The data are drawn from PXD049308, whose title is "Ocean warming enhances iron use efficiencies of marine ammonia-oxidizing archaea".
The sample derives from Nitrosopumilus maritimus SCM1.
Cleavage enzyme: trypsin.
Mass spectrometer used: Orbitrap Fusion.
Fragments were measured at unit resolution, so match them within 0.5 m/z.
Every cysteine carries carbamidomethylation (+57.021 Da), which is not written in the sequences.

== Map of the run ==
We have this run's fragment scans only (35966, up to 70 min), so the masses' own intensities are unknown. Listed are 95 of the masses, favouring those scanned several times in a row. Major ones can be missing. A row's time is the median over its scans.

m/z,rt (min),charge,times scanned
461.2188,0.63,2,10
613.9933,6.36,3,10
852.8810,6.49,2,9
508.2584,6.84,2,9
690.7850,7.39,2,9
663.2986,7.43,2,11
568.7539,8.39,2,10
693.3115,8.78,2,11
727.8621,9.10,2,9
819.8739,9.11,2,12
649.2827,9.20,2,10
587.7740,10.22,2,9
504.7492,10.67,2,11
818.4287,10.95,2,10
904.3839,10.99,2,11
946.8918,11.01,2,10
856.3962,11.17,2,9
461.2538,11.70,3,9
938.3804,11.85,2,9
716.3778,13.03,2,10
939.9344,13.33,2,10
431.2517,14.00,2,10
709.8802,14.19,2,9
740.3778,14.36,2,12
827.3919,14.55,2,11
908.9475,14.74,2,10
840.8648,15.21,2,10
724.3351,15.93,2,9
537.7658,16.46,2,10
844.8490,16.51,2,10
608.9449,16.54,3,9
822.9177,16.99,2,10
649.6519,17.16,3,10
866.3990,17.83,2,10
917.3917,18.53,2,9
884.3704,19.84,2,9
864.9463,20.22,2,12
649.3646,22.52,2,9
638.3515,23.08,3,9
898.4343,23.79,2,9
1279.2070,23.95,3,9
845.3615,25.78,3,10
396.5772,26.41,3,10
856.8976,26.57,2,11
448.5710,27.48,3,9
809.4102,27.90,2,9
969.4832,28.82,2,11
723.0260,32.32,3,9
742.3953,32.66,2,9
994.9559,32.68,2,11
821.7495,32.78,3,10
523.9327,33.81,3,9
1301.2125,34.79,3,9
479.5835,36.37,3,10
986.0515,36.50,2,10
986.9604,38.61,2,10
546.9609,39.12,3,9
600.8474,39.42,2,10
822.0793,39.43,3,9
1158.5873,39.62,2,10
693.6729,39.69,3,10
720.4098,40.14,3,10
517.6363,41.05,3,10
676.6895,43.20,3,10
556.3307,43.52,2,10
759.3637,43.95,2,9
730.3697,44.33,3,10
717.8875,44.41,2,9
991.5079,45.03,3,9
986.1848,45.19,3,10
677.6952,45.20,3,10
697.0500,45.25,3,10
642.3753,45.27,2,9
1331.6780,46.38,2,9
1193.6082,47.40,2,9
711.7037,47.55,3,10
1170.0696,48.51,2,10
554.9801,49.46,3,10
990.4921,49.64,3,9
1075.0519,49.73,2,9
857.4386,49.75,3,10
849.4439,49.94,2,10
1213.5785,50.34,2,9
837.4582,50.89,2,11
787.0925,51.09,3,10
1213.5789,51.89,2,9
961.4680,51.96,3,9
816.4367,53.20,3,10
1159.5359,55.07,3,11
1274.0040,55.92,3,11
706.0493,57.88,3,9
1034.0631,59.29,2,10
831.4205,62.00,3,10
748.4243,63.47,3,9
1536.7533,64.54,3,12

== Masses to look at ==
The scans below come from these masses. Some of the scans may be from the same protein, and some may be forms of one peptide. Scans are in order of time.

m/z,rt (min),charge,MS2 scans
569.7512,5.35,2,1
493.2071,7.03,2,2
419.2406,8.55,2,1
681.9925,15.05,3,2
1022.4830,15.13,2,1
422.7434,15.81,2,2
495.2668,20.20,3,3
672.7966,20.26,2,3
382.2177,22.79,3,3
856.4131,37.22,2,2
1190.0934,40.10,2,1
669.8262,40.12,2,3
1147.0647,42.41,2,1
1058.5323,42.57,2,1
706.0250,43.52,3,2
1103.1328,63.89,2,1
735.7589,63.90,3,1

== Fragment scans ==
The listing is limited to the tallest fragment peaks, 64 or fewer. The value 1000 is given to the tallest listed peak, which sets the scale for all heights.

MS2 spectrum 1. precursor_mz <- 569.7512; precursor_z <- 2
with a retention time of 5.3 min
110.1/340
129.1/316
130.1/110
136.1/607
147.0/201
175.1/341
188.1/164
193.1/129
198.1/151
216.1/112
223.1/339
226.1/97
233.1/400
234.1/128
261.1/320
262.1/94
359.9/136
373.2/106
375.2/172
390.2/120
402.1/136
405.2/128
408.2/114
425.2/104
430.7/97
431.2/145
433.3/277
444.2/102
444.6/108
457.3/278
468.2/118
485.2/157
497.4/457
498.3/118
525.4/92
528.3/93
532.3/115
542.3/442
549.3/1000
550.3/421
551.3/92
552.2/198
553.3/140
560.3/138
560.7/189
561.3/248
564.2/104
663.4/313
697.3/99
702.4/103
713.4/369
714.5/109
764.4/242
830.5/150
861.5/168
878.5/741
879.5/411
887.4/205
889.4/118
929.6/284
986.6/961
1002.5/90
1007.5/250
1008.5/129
What each peak is: 175.1 y1, 549.3 y4, 663.4 y5, 764.4 y6, 878.5 y7, 1007.5 y8, 261.1 b2, 375.2 b3, 861.5 y7-NH3, 233.1 a2, 560.7 precursor-H2O++, 136.1 imm(Y), 550.3 y4 isotope, 879.5 y7 isotope, 1008.5 y8 isotope
What it could be:
1) MENTNPNYR [99%]
Source protein: Uncharacterized protein (Nmar_0917, A9A2A2)

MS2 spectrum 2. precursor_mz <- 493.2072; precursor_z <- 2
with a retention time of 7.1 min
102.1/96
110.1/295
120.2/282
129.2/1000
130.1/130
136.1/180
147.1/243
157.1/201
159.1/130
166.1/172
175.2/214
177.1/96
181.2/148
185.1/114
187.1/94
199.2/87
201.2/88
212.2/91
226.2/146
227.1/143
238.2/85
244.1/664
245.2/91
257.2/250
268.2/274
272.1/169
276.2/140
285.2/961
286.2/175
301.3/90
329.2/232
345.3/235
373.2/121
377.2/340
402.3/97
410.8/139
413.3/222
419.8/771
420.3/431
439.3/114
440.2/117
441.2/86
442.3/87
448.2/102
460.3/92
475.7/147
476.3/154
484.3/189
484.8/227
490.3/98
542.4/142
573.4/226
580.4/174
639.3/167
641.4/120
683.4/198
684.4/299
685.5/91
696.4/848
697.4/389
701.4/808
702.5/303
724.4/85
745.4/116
What each peak is: 175.2 y1, 276.2 y2, 377.2 y3, 639.3 y5, 696.4 y6, 157.1 y1-H2O, 272.1 b2-H2O, 329.2 b3-H2O, 102.1 a1, 484.3 precursor-H2O++, 120.2 imm(F), 697.4 y6 isotope
What it could be:
1) ECGFDTTR [99%]
Source protein: Precorrin-6y C5,15-methyltransferase (Decarboxylating), CbiE subunit (Nmar_0005, A9A4Z6)

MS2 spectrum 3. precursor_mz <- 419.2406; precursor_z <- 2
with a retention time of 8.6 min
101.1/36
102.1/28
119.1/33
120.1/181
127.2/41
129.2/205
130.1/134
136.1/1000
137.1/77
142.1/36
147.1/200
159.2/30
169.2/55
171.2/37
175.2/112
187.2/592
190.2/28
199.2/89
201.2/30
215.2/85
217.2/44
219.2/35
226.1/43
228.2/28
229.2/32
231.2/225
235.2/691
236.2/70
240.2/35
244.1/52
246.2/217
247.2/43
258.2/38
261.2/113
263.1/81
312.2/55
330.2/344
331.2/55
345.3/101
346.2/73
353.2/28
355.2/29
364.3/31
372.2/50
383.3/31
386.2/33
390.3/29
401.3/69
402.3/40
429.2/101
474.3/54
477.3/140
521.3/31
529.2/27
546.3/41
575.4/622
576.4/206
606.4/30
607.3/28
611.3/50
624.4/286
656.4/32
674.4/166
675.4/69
What each peak is: 147.1 y1, 246.2 y2, 345.3 y3, 474.3 y4, 575.4 y5, 674.4 y6, 263.1 b2, 364.3 b3, 129.2 y1-H2O, 228.2 y2-H2O, 656.4 y6-H2O, 235.2 a2, 576.4 y5 isotope, 675.4 y6 isotope
What it could be:
1) YVTEVVK [99%]
Source protein: Precorrin-6y C5,15-methyltransferase (Decarboxylating), CbiE subunit (Nmar_0005, A9A4Z6)

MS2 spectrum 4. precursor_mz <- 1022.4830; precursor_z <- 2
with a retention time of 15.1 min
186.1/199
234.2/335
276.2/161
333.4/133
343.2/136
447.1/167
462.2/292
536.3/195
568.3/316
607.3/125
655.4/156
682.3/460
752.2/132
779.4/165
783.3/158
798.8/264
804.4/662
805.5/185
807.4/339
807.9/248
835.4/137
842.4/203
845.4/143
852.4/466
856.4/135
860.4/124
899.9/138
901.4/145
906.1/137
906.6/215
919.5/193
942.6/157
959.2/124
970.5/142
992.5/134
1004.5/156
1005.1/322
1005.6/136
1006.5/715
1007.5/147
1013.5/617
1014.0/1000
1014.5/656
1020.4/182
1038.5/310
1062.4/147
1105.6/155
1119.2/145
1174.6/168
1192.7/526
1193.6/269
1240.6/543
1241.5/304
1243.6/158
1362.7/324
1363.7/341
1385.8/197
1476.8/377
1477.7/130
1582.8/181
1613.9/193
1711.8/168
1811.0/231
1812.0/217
What each peak is: 234.2 y2, 333.4 y3, 462.2 y4, 804.4 y8, 919.5 y9, 1006.5 y10, 1105.6 y11, 1192.7 y12, 1362.7 y14, 1476.8 y15, 1613.9 y16, 807.4 y16++, 568.3 b7, 682.3 b8, 852.4 b10, 1038.5 b12, 1240.6 b14, 1582.8 b18, 1711.8 b19, 901.4 y9-H2O, 1174.6 y12-H2O, 343.2 b5-NH3, 835.4 b10-NH3, 1020.4 b12-H2O, 906.1 b20++ or y19-H2O++, 1013.5 precursor-H2O++, 805.5 y8 isotope, 1007.5 y10 isotope, 1193.6 y12 isotope, 1241.5 b14 isotope, 1363.7 y14 isotope, 1477.7 y15 isotope
What it could be:
1) AGSGSAHNGISVSDGGLDEVSK [99%]
Source protein: Glutamate-1-semialdehyde 2,1-aminomutase (hemL, A9A1A0)

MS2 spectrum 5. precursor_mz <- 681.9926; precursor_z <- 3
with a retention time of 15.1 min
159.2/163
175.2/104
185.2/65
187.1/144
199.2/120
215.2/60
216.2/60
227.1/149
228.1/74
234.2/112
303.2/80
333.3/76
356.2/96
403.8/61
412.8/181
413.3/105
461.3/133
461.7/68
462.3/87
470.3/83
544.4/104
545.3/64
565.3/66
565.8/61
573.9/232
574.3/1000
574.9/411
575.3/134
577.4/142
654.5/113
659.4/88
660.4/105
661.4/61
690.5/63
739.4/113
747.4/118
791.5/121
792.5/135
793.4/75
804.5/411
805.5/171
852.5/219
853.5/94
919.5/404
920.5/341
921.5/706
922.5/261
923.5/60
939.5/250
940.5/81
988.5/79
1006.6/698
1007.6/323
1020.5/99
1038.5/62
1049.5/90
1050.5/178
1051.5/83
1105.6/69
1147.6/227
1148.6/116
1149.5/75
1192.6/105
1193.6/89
The same neutral mass as scan 4, at another charge and at about the same time. Shared peaks include scan 4's y2, y3, y4, y8, y9, y10, y11 and y12.
What each peak is: 234.2 y2, 333.3 y3, 462.3 y4, 577.4 y5, 690.5 y6, 747.4 y7, 804.5 y8, 919.5 y9, 1006.6 y10, 1105.6 y11, 1192.6 y12, 739.4 b9, 852.5 b10, 939.5 b11, 470.3 b11++, 1038.5 b12, 988.5 y10-H2O, 544.4 y11-H2O++, 413.3 b6-H2O, 921.5 b11-H2O, 461.3 b11-H2O++, 1020.5 b12-H2O, 805.5 y8 isotope, 853.5 b10 isotope, 922.5 b11-H2O isotope, 940.5 b11 isotope, 1007.6 y10 isotope, 1193.6 y12 isotope
What it could be:
1) AGSGSAHNGISVSDGGLDEVSK [99%]
Source protein: Glutamate-1-semialdehyde 2,1-aminomutase (hemL, A9A1A0)

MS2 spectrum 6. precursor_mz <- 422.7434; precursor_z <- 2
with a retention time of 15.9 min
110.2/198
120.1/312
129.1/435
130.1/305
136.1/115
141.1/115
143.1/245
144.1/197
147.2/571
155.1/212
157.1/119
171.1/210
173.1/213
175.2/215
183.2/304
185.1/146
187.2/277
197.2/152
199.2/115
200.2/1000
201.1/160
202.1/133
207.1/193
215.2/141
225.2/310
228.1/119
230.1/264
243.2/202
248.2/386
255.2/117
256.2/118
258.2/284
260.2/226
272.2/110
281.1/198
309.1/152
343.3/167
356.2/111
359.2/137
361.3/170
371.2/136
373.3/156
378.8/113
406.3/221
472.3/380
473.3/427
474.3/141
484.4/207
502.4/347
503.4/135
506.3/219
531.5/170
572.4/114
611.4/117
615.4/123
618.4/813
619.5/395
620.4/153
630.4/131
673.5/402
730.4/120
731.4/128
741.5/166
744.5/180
What each peak is: 147.2 y1, 260.2 y2, 373.3 y3, 502.4 y4, 615.4 y5, 730.4 y6, 230.1 b2, 343.3 b3, 472.3 b4, 129.1 y1-H2O, 484.4 y4-H2O, 503.4 y4 isotope
What it could be:
1) NDIEIIK [99%]
Source protein: Uncharacterized protein (Nmar_0752, A9A4F9)

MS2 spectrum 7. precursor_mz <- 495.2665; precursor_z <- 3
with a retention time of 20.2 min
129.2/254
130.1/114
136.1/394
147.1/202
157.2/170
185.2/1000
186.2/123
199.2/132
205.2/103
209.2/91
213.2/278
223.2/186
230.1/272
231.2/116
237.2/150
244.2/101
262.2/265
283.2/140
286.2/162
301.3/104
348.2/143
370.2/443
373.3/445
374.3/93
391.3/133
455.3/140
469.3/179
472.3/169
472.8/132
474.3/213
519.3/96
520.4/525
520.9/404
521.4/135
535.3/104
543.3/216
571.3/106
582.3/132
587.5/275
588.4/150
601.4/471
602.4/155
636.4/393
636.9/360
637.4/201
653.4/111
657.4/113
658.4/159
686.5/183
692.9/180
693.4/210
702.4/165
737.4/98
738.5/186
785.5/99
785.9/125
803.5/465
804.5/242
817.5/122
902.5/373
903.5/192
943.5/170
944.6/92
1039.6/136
What each peak is: 147.1 y1, 262.2 y2, 391.3 y3, 601.4 y5, 301.3 y5++, 702.4 y6, 803.5 y7, 902.5 y8, 1039.6 y9, 520.4 y9++, 636.4 y11++, 692.9 y12++, 213.2 b2, 582.3 b5, 129.2 y1-H2O, 244.2 y2-H2O, 185.2 a2, 286.2 a3, 602.4 y5 isotope, 804.5 y7 isotope, 903.5 y8 isotope
What it could be:
1) VITMHVTTPIEDK [99%]
Source protein: Precorrin-6y C5,15-methyltransferase (Decarboxylating), CbiE subunit (Nmar_0005, A9A4Z6)

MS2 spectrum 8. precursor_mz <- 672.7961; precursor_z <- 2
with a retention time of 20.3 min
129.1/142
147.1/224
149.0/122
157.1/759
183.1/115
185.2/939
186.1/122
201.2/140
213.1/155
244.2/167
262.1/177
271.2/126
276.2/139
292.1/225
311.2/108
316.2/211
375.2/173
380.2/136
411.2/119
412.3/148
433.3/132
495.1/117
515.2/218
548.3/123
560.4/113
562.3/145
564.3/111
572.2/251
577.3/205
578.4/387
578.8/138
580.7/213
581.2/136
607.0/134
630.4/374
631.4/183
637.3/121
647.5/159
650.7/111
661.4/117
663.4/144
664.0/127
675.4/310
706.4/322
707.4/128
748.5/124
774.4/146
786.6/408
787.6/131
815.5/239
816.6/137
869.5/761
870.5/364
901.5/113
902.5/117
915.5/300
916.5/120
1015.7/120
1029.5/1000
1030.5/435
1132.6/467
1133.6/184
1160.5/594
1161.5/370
What each peak is: 147.1 y1, 262.1 y2, 375.2 y3, 577.3 y5, 706.4 y6, 869.5 y7, 1029.5 y8, 515.2 y8++, 1160.5 y9, 637.3 y10++, 185.2 b2, 316.2 b3, 129.1 y1-H2O, 157.1 a2, 664.0 precursor-H2O++, 707.4 y6 isotope, 870.5 y7 isotope, 1030.5 y8 isotope, 1161.5 y9 isotope
What it could be:
1) ALMCYESDIDK [99%]
Source protein: Uncharacterized protein (Nmar_0752, A9A4F9)

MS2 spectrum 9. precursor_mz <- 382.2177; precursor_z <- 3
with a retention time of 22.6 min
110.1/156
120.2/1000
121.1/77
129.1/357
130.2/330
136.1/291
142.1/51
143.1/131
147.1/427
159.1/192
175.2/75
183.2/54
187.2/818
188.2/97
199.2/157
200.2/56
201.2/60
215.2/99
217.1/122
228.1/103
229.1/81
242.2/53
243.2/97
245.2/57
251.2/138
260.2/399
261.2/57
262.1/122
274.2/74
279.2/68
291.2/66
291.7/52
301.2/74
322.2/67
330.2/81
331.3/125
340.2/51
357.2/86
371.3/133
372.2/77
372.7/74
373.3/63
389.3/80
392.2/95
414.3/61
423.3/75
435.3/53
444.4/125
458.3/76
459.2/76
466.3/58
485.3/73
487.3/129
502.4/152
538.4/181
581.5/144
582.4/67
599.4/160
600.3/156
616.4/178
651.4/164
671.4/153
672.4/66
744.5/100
What each peak is: 147.1 y1, 260.2 y2, 331.3 y3, 444.4 y4, 581.5 y5, 291.2 y5++, 744.5 y6, 372.7 y6++, 215.2 b2, 330.2 b3, 129.1 y1-H2O, 242.2 y2-H2O, 243.2 y2-NH3, 187.2 a2, 110.1 imm(H), 136.1 imm(Y), 582.4 y5 isotope
What it could be:
1) TLDAYHLALK [99%]
Source protein: Glutamate-1-semialdehyde 2,1-aminomutase (hemL, A9A1A0)

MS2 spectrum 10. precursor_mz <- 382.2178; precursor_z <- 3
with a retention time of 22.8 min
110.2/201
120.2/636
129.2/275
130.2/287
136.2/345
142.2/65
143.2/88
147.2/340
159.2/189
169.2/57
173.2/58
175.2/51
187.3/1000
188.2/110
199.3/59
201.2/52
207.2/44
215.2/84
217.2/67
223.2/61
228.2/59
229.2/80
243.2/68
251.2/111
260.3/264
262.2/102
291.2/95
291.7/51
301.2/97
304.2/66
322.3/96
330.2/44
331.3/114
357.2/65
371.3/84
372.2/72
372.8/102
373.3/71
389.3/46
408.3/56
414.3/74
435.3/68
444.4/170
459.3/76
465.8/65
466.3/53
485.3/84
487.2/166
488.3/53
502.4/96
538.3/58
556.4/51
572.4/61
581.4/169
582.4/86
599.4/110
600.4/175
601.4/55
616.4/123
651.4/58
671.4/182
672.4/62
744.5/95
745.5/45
Same precursor as scan 9 and at about the same time. Shared peaks include scan 9's y1, y2, y3, y4, y5, y5++, y6 and y6++.
What each peak is: 147.2 y1, 260.3 y2, 331.3 y3, 444.4 y4, 581.4 y5, 291.2 y5++, 744.5 y6, 372.8 y6++, 465.8 y8++, 215.2 b2, 330.2 b3, 129.2 y1-H2O, 187.3 a2, 110.2 imm(H), 136.2 imm(Y), 582.4 y5 isotope, 745.5 y6 isotope
What it could be:
1) TLDAYHLALK [99%]
Source protein: Glutamate-1-semialdehyde 2,1-aminomutase (hemL, A9A1A0)

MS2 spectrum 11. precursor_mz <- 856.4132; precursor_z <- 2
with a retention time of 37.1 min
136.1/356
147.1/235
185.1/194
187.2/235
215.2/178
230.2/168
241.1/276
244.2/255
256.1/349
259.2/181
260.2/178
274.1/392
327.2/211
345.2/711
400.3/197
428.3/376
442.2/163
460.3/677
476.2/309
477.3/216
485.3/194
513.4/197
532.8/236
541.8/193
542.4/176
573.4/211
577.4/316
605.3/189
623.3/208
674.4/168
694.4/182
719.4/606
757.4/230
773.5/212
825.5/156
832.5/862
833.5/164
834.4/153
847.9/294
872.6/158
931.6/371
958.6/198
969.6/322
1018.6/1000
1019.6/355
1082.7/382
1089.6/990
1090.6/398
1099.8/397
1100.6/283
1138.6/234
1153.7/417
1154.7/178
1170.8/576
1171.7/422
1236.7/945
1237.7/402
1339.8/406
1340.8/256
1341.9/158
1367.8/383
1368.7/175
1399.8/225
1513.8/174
What each peak is: 147.1 y1, 477.3 y4, 719.4 y6, 832.5 y7, 931.6 y8, 1018.6 y9, 1089.6 y10, 1236.7 y11, 1367.8 y12, 274.1 b3, 345.2 b4, 476.2 b5, 623.3 b6, 694.4 b7, 460.3 y4-NH3, 185.1 b2-H2O, 256.1 b3-H2O, 327.2 b4-H2O, 605.3 b6-H2O, 833.5 y7 isotope, 1019.6 y9 isotope, 1090.6 y10 isotope, 1237.7 y11 isotope, 1368.7 y12 isotope
What it could be:
1) DSAAMFASVLNQQAMK [99%]
Source protein: Uncharacterized protein (Nmar_0752, A9A4F9)

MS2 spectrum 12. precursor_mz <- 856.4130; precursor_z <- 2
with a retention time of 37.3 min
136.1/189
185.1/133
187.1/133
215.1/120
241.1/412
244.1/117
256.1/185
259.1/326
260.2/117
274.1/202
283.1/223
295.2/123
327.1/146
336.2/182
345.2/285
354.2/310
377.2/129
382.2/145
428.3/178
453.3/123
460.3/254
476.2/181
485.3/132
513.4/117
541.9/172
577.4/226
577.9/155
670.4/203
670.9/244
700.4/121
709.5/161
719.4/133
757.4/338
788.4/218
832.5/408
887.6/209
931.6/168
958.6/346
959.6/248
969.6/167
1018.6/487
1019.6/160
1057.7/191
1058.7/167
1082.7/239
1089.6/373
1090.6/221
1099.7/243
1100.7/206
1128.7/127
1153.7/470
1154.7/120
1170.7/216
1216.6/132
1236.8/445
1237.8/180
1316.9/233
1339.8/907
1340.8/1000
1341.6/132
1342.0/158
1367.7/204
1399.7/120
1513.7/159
The same precursor as scan 11 and at about the same time. The peaks in common include that scan's b5, y6, y7, y8, y9, y10, y11 and y12.
What each peak is: 719.4 y6, 832.5 y7, 931.6 y8, 1018.6 y9, 1089.6 y10, 1236.8 y11, 1367.7 y12, 274.1 b3, 345.2 b4, 476.2 b5, 460.3 y4-NH3, 185.1 b2-H2O, 256.1 b3-H2O, 327.1 b4-H2O, 1019.6 y9 isotope, 1090.6 y10 isotope, 1237.8 y11 isotope
What it could be:
1) DSAAMFASVLNQQAMK [99%]
Source protein: Uncharacterized protein (Nmar_0752, A9A4F9)

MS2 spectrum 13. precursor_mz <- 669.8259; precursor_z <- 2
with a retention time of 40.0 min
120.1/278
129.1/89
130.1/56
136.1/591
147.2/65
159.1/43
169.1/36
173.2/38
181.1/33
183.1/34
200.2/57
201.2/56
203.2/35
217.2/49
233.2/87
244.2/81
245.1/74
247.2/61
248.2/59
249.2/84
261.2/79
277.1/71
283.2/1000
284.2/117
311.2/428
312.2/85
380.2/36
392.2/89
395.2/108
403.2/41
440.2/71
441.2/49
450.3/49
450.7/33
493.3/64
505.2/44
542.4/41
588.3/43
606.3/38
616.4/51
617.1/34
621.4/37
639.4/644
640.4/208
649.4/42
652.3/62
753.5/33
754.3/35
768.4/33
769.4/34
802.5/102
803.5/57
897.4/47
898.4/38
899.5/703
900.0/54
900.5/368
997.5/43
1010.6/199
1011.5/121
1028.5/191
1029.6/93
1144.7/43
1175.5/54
What each peak is: 147.2 y1, 248.2 y2, 395.2 y3, 542.4 y4, 639.4 y5, 802.5 y6, 899.5 y7, 450.3 y7++, 1028.5 y8, 588.3 y9++, 311.2 b2, 440.2 b3, 129.1 y1-H2O, 621.4 y5-H2O, 1010.6 y8-H2O, 283.2 a2, 769.4 a6, 120.1 imm(F), 640.4 y5 isotope, 803.5 y6 isotope, 1029.6 y8 isotope
What it could be:
1) YFEPYPFFTK [99%]
Source protein: Glutamate-1-semialdehyde 2,1-aminomutase (hemL, A9A1A0)

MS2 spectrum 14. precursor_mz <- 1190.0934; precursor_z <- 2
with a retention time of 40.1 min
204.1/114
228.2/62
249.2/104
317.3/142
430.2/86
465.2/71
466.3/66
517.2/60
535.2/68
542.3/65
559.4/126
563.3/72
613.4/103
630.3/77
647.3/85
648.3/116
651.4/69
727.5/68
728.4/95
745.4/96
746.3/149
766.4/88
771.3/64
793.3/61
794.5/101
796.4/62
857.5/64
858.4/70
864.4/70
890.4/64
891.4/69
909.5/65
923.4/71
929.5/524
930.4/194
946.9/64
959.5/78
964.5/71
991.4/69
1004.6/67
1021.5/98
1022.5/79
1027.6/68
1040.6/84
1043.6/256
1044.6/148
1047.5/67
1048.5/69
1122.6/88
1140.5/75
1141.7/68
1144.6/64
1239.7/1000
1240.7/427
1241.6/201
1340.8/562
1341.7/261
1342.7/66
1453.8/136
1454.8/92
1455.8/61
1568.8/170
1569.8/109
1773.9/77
What each peak is: 204.1 y2, 317.3 y3, 430.2 y4, 559.4 y5, 745.4 y7, 929.5 y9, 1043.6 y10, 1239.7 y12, 1340.8 y13, 1453.8 y14, 1568.8 y15, 1140.5 b10, 542.3 y5-NH3, 728.4 y7-NH3, 647.3 b6-NH3, 793.3 b7-H2O, 794.5 b7-NH3, 909.5 b8-NH3, 1021.5 b9-H2O, 1122.6 b10-H2O, 249.2 a2, 465.2 a4, 930.4 y9 isotope, 1044.6 y10 isotope, 1141.7 b10 isotope, 1240.7 y12 isotope, 1341.7 y13 isotope, 1454.8 y14 isotope, 1569.8 y15 isotope
What it could be:
1) YLSENGFDITPVNPSADEILGK [99%]
Source protein: CoA-binding domain protein (Nmar_0982, A9A3E6)

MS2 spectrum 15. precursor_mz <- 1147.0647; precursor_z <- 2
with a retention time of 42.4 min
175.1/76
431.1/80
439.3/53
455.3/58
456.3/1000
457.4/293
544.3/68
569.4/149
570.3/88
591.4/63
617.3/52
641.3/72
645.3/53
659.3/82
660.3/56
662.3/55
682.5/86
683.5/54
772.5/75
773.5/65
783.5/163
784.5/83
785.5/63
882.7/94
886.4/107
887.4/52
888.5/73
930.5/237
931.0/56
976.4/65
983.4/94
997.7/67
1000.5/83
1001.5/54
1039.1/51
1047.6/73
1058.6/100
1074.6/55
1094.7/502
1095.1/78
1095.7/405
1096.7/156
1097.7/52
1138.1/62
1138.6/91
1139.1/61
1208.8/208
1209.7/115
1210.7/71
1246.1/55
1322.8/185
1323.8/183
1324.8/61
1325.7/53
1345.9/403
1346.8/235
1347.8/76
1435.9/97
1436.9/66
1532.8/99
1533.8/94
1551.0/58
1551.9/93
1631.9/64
What each peak is: 591.4 y5, 930.5 y8, 1058.6 y9, 1532.8 y13, 1631.9 y14, 662.3 b6, 682.5 b12++, 645.3 b6-NH3, 1138.1 precursor-H2O++, 1533.8 y13 isotope
What it could be:
1) DFGNDIVCNISKPEIMELAK [65%]
Source protein: Precorrin-8X methylmutase CbiC/CobH (Nmar_0080, A9A119), if the peptide is right

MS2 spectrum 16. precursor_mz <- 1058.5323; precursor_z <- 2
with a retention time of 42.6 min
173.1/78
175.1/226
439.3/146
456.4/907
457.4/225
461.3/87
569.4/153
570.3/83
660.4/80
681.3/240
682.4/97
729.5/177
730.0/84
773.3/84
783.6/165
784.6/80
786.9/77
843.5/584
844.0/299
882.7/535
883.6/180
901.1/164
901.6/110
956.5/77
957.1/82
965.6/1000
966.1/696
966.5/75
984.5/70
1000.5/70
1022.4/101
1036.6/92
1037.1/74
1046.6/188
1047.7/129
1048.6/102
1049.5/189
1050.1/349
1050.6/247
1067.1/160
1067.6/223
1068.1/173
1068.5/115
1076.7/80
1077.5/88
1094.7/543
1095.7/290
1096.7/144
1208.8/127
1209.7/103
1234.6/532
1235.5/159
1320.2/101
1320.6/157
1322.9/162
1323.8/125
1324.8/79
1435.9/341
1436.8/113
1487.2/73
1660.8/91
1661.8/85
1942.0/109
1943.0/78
What each peak is: 175.1 y1, 569.4 y4, 966.1 y16++, 1942.0 b17, 957.1 y16-H2O++, 439.3 b5-H2O, 1049.5 precursor-H2O++, 1943.0 b17 isotope
What it could be:
1) NAGITVVFNRCMLAEHQR [90%]
Source protein: CoA-binding domain protein (Nmar_0982, A9A3E6)

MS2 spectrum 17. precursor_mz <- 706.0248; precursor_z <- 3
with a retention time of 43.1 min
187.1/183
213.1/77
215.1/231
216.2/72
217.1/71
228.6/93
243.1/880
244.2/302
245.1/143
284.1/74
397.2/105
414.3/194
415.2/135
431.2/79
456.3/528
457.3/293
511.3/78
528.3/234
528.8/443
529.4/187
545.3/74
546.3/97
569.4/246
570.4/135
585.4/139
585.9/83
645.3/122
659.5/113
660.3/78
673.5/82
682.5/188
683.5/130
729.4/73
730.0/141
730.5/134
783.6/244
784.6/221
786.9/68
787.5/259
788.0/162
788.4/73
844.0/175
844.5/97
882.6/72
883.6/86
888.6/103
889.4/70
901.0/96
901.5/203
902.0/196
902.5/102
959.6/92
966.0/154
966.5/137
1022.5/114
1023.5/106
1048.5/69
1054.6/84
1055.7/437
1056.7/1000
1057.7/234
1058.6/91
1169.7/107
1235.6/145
What each peak is: 569.4 y4, 966.0 y16++, 243.1 b3, 682.5 b12++, 1054.6 b10-H2O, 673.5 b12-H2O++, 730.0 b13-H2O++, 215.1 a3
What it could be:
1) NAGITVVFNRCMLAEHQR [80%]
Source protein: CoA-binding domain protein (Nmar_0982, A9A3E6), if the peptide is right

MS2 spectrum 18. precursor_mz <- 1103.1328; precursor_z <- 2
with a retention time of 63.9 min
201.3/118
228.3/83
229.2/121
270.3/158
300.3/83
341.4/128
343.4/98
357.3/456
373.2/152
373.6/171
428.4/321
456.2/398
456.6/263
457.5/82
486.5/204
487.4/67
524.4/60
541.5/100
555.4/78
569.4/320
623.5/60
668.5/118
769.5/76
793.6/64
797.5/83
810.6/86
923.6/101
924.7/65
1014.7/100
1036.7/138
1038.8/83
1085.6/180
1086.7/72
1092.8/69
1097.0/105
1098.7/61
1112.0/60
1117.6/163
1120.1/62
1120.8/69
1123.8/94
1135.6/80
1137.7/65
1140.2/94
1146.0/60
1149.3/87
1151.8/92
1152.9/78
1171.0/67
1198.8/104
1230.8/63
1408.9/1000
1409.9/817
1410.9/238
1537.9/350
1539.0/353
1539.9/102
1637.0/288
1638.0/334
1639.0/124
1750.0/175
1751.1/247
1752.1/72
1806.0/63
What each peak is: 373.6 y3, 486.5 y4, 1014.7 y9, 1085.6 y10, 1198.8 y11, 1408.9 y13, 1537.9 y14, 1637.0 y15, 1750.0 y16, 229.2 b2, 300.3 b3, 357.3 b4, 456.2 b5, 569.4 b6, 668.5 b7, 797.5 b8, 1120.8 b11, 1036.7 y20-H2O++, 201.3 a2, 428.4 a5, 541.5 a6, 1092.8 a11, 487.4 y4 isotope, 1086.7 y10 isotope, 1409.9 y13 isotope, 1539.0 y14 isotope, 1638.0 y15 isotope
What it could be:
1) DIAGVIVEPILANMGLILPEK [99%]
Source protein: Glutamate-1-semialdehyde 2,1-aminomutase (hemL, A9A1A0)

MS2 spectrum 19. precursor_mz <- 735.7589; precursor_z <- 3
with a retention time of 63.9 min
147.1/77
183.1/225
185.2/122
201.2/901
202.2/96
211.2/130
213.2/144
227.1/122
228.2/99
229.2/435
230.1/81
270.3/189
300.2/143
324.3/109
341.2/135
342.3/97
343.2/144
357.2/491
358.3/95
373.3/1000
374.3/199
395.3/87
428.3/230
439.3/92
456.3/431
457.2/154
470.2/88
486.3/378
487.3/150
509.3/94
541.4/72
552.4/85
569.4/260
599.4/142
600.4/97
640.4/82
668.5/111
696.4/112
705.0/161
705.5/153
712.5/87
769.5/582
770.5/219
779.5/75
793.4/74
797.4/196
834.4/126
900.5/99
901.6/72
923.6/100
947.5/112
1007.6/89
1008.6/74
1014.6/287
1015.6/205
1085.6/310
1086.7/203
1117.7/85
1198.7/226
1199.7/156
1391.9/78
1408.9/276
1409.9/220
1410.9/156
Same neutral mass as scan 18, in a different charge state and at about the same time. The peaks in common include scan 18's b7, b8, y3, y4, y9, y10, y11 and y13.
What each peak is: 147.1 y1, 373.3 y3, 486.3 y4, 599.4 y5, 712.5 y6, 769.5 y7, 900.5 y8, 1014.6 y9, 1085.6 y10, 1198.7 y11, 1408.9 y13, 705.0 y13++, 229.2 b2, 300.2 b3, 357.2 b4, 456.3 b5, 569.4 b6, 668.5 b7, 797.4 b8, 1007.6 b10, 1391.9 y13-NH3, 211.2 b2-H2O, 779.5 b8-H2O, 201.2 a2, 428.3 a5, 541.4 a6, 640.4 a7, 358.3 b4 isotope, 374.3 y3 isotope, 457.2 b5 isotope, 487.3 y4 isotope, 770.5 y7 isotope, 901.6 y8 isotope, 1015.6 y9 isotope, 1086.7 y10 isotope, 1199.7 y11 isotope, 1409.9 y13 isotope
What it could be:
1) DIAGVIVEPILANMGLILPEK [99%]
Source protein: Glutamate-1-semialdehyde 2,1-aminomutase (hemL, A9A1A0)

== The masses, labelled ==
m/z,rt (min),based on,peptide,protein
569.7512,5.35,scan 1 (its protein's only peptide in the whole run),MENTNPNYR,Uncharacterized protein (A9A2A2) (rests on one peptide)
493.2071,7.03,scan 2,ECGFDTTR,"Precorrin-6y C5,15-methyltransferase (Decarboxylating), CbiE subunit (A9A4Z6)"
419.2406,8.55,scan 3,YVTEVVK,"Precorrin-6y C5,15-methyltransferase (Decarboxylating), CbiE subunit (A9A4Z6)"
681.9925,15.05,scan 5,AGSGSAHNGISVSDGGLDEVSK,hemL
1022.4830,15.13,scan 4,AGSGSAHNGISVSDGGLDEVSK,hemL
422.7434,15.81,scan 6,NDIEIIK,Uncharacterized protein (A9A4F9)
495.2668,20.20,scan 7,VITMHVTTPIEDK,"Precorrin-6y C5,15-methyltransferase (Decarboxylating), CbiE subunit (A9A4Z6)"
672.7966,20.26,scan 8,ALMCYESDIDK,Uncharacterized protein (A9A4F9)
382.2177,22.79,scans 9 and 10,TLDAYHLALK,hemL
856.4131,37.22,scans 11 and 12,DSAAMFASVLNQQAMK,Uncharacterized protein (A9A4F9)
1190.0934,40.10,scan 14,YLSENGFDITPVNPSADEILGK,CoA-binding domain protein (A9A3E6)
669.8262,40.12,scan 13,YFEPYPFFTK,hemL
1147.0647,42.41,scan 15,DFGNDIVCNISKPEIMELAK (uncertain),"Precorrin-8X methylmutase CbiC/CobH (A9A119), if the peptide is right"
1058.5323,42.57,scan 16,NAGITVVFNRCMLAEHQR,CoA-binding domain protein (A9A3E6)
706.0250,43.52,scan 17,NAGITVVFNRCMLAEHQR (uncertain),"CoA-binding domain protein (A9A3E6), if the peptide is right"
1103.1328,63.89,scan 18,DIAGVIVEPILANMGLILPEK,hemL
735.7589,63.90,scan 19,DIAGVIVEPILANMGLILPEK,hemL

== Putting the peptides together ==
- Scans 2, 3 and 7: 3 peptides of Precorrin-6y C5,15-methyltransferase (Decarboxylating), CbiE subunit (Nmar_0005, A9A4Z6). These scans cover residues 16-22, 125-137 and 177-184 of its 238 residues.
- Scans 4, 5, 9, 10, 13, 18 and 19: 4 peptides of Glutamate-1-semialdehyde 2,1-aminomutase (hemL, A9A1A0). These scans cover residues 24-33, 149-170, 192-212 and 411-420 of its 424 residues.
- Scans 6, 8, 11 and 12: 3 peptides of Uncharacterized protein (Nmar_0752, A9A4F9). These scans cover residues 43-58, 93-103 and 124-130 of its 141 residues.
- Scans 14 and 16: 2 peptides of CoA-binding domain protein (Nmar_0982, A9A3E6). These scans cover residues 39-60 and 117-134 of its 136 residues. Scan 17 may belong here too.